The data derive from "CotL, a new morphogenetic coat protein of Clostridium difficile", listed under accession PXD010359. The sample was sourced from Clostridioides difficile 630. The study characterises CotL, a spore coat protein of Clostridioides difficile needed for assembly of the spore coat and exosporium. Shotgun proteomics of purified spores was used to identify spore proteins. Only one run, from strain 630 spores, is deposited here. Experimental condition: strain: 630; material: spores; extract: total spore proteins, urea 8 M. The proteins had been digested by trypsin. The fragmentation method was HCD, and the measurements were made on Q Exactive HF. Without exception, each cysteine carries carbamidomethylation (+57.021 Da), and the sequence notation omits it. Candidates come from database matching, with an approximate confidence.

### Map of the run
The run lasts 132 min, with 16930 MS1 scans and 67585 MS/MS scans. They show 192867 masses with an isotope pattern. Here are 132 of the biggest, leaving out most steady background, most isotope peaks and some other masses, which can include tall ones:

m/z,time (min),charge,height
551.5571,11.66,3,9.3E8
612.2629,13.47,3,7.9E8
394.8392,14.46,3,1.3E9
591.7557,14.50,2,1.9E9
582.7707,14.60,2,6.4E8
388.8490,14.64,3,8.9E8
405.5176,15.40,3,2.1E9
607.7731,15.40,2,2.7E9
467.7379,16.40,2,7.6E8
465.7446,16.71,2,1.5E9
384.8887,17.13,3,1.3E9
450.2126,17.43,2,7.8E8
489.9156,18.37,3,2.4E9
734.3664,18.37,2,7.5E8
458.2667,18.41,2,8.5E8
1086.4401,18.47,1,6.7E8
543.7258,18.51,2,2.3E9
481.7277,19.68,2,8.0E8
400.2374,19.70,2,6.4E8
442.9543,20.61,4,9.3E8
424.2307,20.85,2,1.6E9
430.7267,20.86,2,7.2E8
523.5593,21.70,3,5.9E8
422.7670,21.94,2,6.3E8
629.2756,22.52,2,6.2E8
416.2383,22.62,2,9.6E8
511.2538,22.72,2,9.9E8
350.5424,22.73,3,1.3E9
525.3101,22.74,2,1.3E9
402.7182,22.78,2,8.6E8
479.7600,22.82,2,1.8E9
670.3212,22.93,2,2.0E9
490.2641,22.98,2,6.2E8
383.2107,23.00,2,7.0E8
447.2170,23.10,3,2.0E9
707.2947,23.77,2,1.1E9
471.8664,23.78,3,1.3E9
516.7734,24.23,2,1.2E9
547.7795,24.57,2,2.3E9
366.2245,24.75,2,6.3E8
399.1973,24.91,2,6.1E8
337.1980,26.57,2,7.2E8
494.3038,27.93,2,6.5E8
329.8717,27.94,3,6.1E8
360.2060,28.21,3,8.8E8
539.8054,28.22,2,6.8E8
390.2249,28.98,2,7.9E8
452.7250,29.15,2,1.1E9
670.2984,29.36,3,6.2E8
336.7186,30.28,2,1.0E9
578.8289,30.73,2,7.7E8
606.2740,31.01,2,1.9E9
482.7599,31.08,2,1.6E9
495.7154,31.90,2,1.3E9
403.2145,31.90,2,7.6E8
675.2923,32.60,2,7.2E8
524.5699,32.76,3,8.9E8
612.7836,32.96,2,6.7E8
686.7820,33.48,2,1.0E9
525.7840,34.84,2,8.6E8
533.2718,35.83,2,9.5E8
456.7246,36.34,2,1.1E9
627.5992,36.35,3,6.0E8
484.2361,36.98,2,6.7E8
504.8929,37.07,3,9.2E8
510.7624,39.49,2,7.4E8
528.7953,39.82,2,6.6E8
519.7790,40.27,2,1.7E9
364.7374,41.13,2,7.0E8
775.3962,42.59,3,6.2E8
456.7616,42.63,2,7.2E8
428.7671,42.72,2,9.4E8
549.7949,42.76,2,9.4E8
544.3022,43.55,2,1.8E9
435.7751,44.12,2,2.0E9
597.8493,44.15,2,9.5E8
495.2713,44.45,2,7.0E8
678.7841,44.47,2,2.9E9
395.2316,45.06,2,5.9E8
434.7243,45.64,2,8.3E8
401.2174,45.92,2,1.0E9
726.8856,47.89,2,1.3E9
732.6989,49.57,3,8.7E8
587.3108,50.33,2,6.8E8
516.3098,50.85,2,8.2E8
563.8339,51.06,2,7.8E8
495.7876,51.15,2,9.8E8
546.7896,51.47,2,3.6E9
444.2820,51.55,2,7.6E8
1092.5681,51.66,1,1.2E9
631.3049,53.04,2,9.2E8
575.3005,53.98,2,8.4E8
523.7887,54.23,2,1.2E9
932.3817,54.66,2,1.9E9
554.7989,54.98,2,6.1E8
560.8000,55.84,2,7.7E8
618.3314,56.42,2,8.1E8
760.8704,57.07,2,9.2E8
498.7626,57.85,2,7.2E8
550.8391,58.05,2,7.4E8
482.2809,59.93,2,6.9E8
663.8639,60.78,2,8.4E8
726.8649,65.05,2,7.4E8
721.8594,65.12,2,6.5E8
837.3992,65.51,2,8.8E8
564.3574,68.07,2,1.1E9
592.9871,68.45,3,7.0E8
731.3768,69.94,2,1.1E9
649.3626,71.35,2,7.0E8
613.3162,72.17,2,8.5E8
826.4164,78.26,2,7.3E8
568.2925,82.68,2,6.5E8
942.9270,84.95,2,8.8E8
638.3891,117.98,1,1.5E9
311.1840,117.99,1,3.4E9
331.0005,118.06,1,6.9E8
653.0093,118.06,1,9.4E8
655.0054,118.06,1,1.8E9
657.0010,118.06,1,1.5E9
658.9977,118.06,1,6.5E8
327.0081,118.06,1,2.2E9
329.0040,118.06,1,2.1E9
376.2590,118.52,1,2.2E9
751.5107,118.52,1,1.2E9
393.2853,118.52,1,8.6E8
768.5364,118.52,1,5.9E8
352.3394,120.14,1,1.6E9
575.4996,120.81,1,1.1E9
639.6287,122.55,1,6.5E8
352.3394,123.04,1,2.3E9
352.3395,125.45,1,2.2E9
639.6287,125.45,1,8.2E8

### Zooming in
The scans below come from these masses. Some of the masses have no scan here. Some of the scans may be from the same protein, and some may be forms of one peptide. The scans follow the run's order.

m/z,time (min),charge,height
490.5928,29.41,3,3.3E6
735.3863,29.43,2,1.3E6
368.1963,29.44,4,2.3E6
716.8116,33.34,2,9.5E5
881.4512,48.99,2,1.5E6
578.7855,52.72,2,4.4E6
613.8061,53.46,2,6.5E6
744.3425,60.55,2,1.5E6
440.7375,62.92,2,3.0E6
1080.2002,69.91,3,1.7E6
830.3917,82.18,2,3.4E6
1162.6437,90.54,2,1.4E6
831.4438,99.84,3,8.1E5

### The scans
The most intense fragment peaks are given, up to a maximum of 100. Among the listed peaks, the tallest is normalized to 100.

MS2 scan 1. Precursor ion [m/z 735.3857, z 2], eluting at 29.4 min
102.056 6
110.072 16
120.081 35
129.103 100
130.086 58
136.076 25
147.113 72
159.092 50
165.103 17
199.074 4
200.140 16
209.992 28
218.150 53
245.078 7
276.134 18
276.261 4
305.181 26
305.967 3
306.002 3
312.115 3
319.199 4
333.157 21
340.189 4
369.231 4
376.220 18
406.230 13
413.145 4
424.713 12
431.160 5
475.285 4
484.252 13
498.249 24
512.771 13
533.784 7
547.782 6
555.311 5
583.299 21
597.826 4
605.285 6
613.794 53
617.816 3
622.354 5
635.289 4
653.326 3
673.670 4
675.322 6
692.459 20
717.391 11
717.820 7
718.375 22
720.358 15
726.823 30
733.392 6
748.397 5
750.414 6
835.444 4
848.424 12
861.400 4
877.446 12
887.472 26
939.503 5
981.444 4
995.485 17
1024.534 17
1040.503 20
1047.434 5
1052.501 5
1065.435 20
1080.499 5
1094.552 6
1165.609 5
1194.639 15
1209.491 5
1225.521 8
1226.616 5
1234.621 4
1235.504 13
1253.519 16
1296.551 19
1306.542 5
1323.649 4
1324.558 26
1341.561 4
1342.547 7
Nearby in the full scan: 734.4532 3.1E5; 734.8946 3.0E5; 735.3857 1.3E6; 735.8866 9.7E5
Peaks accounted for: {"y1 +K": 147.113, "y2 +A": 218.150, "y3 +S": 305.181, "y4 +A": 376.220, "y5 +V": 475.285, "y6 +F": 622.354, "y7 +Q": 750.414, "y8 +H": 887.472, "y9 +H": 1024.534, "y9(2+)": 512.771, "y11 +GL": 1194.639, "y11(2+)": 597.826, "b2 +FQ": 276.134, "b3 +G": 333.157, "b5 +LH": 583.299, "b6 +H": 720.358, "b7 +Q": 848.424, "b7(2+)": 424.713, "b8 +F": 995.485, "b8(2+)": 498.249, "b9 +V": 1094.552, "b9(2+)": 547.782, "b12 +ASA": 1323.649, "y1-H2O": 129.103, "y1-NH3": 130.086, "y2-H2O": 200.140, "y7-NH3": 733.392, "b11-H2O": 1234.621, "b11-H2O(2+)": 617.816, "b12-H2O(2+)": 653.326, "imm(H)": 110.072, "imm(F)": 120.081}
Possible peptides:
- FQGLHHQFVASAK 0.99

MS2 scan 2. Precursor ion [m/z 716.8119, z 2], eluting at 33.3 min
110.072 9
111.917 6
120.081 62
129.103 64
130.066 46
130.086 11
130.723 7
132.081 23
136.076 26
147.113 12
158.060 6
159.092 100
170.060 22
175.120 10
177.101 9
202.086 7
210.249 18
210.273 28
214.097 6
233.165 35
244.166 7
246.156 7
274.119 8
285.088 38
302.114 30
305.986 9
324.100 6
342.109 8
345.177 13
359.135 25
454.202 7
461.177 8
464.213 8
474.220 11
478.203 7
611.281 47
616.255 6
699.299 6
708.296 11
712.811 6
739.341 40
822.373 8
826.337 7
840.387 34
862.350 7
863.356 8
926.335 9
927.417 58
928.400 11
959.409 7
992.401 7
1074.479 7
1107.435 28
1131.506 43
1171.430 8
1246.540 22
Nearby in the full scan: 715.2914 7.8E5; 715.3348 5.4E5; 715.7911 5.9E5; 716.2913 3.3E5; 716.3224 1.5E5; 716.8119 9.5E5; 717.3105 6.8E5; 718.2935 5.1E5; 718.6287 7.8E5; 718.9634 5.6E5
Peaks accounted for: -
Possible peptides: none found

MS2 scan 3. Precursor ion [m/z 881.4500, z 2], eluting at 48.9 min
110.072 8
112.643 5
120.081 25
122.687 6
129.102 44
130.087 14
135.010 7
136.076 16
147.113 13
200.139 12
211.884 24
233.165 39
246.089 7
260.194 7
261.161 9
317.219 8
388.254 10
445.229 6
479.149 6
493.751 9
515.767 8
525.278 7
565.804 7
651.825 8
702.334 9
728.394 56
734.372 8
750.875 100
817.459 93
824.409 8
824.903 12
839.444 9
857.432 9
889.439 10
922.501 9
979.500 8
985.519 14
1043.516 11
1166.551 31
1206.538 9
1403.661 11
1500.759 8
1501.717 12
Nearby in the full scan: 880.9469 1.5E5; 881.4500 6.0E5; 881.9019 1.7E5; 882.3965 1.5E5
Peaks accounted for: {"y1 +K": 147.113, "y2 +L": 260.194, "y3 +G": 317.219, "y4 +A": 388.254, "y7 +PNE": 728.394, "y8 +E": 857.432, "y9 +K": 985.519, "y12(2+) +GME": 651.825, "y13 +T": 1403.661, "y13(2+)": 702.334, "y14 +P": 1500.759, "y14(2+)": 750.875, "y15(2+) +F": 824.409, "b2 +IF": 261.161, "b14": 1501.717, "y1-H2O": 129.102, "y1-NH3": 130.087, "a2": 233.165, "imm(F)": 120.081}
Possible peptides:
- IFPTGMEKEPNEAGLK with an M+1 precursor 0.99

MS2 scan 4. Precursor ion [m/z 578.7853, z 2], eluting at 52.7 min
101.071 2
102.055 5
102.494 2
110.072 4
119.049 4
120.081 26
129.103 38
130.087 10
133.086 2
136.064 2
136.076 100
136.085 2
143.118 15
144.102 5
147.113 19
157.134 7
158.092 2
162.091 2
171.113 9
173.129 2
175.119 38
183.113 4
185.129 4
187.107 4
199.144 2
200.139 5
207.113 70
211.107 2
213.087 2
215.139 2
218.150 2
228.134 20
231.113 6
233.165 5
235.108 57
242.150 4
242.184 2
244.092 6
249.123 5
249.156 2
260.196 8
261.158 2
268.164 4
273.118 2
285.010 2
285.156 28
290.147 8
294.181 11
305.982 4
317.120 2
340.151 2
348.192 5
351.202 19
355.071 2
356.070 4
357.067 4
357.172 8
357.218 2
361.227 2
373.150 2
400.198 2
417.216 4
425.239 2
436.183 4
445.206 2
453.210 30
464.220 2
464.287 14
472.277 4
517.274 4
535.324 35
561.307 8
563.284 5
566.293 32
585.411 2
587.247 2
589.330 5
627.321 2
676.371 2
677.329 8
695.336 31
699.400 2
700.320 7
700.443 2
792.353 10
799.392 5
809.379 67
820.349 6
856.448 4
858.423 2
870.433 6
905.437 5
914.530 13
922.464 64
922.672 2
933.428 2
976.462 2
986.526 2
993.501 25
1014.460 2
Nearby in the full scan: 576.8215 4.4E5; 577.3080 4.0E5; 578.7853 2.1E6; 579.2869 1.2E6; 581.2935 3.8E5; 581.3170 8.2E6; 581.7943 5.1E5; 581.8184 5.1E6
Peaks accounted for: {"y1 +R": 175.119, "y2 +D": 290.147, "y3 +Y": 453.210, "y4 +I": 566.293, "y5 +E": 695.336, "y6 +N": 809.379, "y7 +L": 922.464, "y8 +A": 993.501, "b2 +YA": 235.108, "b3 +L": 348.192, "y1-NH3": 158.092, "y2-NH3": 273.118, "y3-NH3": 436.183, "y5-H2O": 677.329, "y6-NH3": 792.353, "y7-NH3": 905.437, "b4-NH3": 445.206, "a2": 207.113, "int(AL-CO)": 157.134, "int(AL)": 185.129, "int(LN-CO)": 200.139, "int(LN)": 228.134, "int(NE)": 244.092, "imm(E)": 102.055, "imm(Y)": 136.076}
Possible peptides:
- YALNEIYDR 0.99

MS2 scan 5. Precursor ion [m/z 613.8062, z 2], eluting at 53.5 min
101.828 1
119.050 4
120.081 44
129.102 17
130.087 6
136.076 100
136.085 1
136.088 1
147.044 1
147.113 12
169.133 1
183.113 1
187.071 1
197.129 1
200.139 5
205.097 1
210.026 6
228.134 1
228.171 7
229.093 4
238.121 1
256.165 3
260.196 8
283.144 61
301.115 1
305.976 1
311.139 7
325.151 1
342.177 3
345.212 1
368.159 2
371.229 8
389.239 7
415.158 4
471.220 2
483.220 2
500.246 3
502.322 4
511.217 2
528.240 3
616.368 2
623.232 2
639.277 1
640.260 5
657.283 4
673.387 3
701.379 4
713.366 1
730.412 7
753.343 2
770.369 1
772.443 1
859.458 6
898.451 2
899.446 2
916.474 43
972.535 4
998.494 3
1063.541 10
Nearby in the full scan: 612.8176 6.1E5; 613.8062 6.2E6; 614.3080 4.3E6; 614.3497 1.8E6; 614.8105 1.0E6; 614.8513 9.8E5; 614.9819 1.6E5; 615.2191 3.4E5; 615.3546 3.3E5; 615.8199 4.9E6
Peaks accounted for: {"y1 +K": 147.113, "y2 +I": 260.196, "y3 +E": 389.239, "y4 +I": 502.322, "y5 +N": 616.368, "y6 +N": 730.412, "y7 +E": 859.458, "y8 +G": 916.474, "y9 +F": 1063.541, "b2 +YF": 311.139, "b3 +G": 368.159, "y1-H2O": 129.102, "y1-NH3": 130.087, "y3-H2O": 371.229, "y8-H2O": 898.451, "y8-NH3": 899.446, "a2": 283.144, "int(GE)": 187.071, "int(NI-CO)": 200.139, "int(FG)": 205.097, "int(NI)": 228.134, "int(NN)": 229.093, "int(GEN)": 301.115, "int(NNI)": 342.177, "int(GENN)": 415.158, "int(ENNI)": 471.220, "imm(F)": 120.081, "imm(Y)": 136.076}
Possible peptides:
- YFGENNIEIK 0.99

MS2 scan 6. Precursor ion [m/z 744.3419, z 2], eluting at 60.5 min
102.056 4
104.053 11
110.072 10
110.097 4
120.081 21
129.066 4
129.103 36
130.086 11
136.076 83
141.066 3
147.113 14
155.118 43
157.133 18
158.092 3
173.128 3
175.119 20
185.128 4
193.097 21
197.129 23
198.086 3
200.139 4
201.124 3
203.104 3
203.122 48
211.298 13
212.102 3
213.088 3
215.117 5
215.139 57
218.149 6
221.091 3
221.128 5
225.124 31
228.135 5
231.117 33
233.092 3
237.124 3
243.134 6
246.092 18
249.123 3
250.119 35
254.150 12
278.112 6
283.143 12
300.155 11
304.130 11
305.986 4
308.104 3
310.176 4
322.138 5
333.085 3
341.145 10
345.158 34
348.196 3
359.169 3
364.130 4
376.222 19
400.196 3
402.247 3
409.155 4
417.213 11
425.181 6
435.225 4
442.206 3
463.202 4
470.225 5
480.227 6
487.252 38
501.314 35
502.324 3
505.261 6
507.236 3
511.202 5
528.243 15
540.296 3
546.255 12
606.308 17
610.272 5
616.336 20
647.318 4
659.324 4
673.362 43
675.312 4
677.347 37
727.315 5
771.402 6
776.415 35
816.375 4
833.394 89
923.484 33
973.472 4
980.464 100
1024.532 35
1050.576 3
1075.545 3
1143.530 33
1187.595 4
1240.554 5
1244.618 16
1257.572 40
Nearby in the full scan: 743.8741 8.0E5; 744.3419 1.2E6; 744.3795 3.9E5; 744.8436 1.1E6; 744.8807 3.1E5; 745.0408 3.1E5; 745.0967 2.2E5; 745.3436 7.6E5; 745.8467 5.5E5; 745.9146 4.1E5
Peaks accounted for: {"y1 +R": 175.119, "y3 +QV": 402.247, "y4 +V": 501.314, "y5 +D": 616.336, "y6 +G": 673.362, "y7 +C": 833.394, "y8 +F": 980.464, "y9 +Y": 1143.530, "y10 +N": 1257.572, "b2 +VM": 231.117, "b3 +N": 345.158, "y1-NH3": 158.092, "y7-NH3": 816.375, "y10-NH3": 1240.554, "a2": 203.122, "int(VQ-CO)": 200.139, "int(VQ)": 228.135, "int(MN)": 246.092, "int(NY-CO)": 250.119, "int(NY)": 278.112, "int(FC)": 308.104, "int(CGD)": 333.085, "int(MNY)": 409.155, "int(NYF)": 425.181, "imm(M)": 104.053, "imm(F)": 120.081, "imm(Y)": 136.076}
Possible peptides:
- VMNYFCGDVQVR 0.99
Looks chimeric with: ELGYTFVATEGTAK (2+), giving y1 147.113, y2 218.149, b2 243.134, b3 300.155, y4 376.222, y5 505.261, y6 606.308, y7 677.347, y8 776.415, y9 923.484, y10 1024.532, y11 1187.595, y12 1244.618

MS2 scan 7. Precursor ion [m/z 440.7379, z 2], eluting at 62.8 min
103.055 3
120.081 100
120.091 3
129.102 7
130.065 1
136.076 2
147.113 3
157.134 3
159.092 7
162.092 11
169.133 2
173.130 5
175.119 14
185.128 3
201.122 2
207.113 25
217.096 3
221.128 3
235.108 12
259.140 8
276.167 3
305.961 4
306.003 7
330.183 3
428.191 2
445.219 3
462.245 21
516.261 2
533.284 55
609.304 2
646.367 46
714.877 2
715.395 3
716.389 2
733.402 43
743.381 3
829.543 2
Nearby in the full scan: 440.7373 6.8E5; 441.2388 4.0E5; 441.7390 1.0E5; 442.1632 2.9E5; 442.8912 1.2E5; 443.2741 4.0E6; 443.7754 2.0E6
Peaks accounted for: {"y1 +R": 175.119, "y2 +T": 276.167, "y3 +W": 462.245, "y4 +A": 533.284, "y5 +I": 646.367, "y6 +S": 733.402, "b2 +FS": 235.108, "y2-NH3": 259.140, "y3-NH3": 445.219, "y4-NH3": 516.261, "y6-H2O": 715.395, "b2-H2O": 217.096, "b3-H2O": 330.183, "a2": 207.113, "int(IA-CO)": 157.134, "int(SI-CO)": 173.130, "int(IA)": 185.128, "int(SI)": 201.122, "imm(F)": 120.081, "imm(W)": 159.092}
Possible peptides:
- FSIAWTR 0.99

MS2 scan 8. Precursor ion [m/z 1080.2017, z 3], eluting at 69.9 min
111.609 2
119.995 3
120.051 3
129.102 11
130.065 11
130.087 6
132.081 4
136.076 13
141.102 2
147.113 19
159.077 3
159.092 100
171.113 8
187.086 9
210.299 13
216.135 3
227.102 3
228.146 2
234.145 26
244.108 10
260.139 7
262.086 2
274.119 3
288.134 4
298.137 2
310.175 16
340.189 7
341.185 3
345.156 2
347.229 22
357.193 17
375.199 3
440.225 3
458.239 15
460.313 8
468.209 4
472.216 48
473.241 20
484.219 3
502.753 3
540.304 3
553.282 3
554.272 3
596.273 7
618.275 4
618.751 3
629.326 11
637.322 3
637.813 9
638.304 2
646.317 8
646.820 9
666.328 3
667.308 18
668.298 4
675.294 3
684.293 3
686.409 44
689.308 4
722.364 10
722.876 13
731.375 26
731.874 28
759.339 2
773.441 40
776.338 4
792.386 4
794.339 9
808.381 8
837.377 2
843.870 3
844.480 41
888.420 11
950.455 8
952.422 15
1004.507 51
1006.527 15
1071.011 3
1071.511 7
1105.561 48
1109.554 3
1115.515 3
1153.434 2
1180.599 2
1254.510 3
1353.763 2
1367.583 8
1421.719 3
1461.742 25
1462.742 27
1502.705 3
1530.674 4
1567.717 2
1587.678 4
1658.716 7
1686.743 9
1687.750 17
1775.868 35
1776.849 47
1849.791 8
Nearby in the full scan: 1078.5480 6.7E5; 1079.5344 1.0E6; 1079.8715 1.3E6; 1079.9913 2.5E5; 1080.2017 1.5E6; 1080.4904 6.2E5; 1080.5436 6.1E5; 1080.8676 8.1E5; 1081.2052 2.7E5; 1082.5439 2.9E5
Peaks accounted for: -
Possible peptides: unassigned

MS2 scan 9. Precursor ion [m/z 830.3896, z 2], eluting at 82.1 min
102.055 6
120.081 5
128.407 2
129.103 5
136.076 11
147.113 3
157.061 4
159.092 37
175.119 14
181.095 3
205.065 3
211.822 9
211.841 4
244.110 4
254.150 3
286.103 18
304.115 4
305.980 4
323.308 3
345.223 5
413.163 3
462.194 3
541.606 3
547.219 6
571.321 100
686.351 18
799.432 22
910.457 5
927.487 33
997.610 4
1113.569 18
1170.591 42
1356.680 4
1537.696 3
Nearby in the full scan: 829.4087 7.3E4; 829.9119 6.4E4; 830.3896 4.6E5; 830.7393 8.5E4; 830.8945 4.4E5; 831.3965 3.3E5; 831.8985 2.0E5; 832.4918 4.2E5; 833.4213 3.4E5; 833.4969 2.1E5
Peaks accounted for: {"y1 +R": 175.119, "y3 +GL": 345.223, "y5 +PE": 571.321, "y6 +D": 686.351, "y7 +I": 799.432, "y8 +Q": 927.487, "y9 +W": 1113.569, "y10 +G": 1170.591, "y11 +W": 1356.680, "b3 +SSE": 304.115, "b5 +WG": 547.219, "y8-NH3": 910.457, "b2-H2O": 157.061, "b3-H2O": 286.103, "int(WG)": 244.110, "imm(E)": 102.055, "imm(W)": 159.092}
Possible peptides:
- SSEWGWQIDPEGLR 0.99

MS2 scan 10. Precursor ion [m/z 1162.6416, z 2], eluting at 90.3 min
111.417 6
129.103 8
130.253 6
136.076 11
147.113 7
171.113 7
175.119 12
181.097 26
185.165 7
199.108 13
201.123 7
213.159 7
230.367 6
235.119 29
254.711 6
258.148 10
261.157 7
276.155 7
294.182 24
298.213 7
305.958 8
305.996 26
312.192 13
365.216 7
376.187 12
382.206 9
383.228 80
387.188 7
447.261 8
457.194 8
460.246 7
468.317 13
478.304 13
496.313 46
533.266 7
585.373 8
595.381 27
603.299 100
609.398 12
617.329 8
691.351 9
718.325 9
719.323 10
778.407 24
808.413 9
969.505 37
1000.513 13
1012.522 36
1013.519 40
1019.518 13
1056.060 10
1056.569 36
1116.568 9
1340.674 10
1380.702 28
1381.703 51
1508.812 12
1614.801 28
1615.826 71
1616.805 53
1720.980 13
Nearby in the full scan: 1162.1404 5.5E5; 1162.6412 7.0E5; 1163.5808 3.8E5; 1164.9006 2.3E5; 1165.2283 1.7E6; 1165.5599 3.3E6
Peaks accounted for: -
Possible peptides: not identified

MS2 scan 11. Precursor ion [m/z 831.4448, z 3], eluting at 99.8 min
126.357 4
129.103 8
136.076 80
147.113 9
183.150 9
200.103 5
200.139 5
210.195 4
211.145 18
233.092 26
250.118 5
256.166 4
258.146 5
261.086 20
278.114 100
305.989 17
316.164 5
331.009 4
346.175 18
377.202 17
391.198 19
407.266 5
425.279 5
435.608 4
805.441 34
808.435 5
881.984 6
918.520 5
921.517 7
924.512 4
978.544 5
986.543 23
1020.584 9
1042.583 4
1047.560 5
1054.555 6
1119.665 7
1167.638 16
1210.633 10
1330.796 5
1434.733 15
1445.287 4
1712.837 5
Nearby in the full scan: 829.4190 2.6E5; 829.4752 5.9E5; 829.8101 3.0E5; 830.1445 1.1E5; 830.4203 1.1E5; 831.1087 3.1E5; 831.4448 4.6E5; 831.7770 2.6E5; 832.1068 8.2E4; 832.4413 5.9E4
Peaks accounted for: {"y1 +K": 147.113, "y3 +TE": 377.202, "y7": 805.441, "y8 +I": 918.520, "y10 +YE": 1210.633, "y12 +SH": 1434.733, "y17(2+)": 986.543, "b2 +YN": 278.114, "b3 +I": 391.198, "y1-H2O": 129.103, "y2-H2O": 258.146, "b2-NH3": 261.086, "a2": 250.118, "int(PL-CO)": 183.150, "int(PL)": 211.145, "int(PFA)": 316.164, "int(PLIT)": 425.279, "imm(Y)": 136.076}
Possible peptides:
- YNIEPLITISHYEIPFAITEK with an M+1 precursor 0.99

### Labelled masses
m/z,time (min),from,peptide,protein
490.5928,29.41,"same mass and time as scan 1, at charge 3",FQGLHHQFVASAK,bglA2
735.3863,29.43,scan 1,FQGLHHQFVASAK,bglA2
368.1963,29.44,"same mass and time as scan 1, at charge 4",FQGLHHQFVASAK,bglA2
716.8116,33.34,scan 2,unassigned,-
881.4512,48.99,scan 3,IFPTGMEKEPNEAGLK with an M+1 precursor,bglA2
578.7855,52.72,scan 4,YALNEIYDR,bglA2
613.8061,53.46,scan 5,YFGENNIEIK,bglA2
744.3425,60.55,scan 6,VMNYFCGDVQVR,bglA2
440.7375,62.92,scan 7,FSIAWTR,bglA2
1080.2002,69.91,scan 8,unassigned,-
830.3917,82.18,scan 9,SSEWGWQIDPEGLR,bglA2
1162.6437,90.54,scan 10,unassigned,-
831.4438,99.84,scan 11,YNIEPLITISHYEIPFAITEK with an M+1 precursor,bglA2

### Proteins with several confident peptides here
- Scans 1, 3, 4, 5, 6, 7, 9 and 11: 8 peptides of 6-phospho-beta-glucosidase, bglA2 (bglA2, Q184T2). These scans cover residues 85-107, 119-139, 210-222, 264-275, 285-294 and 345-367 of its 477 residues.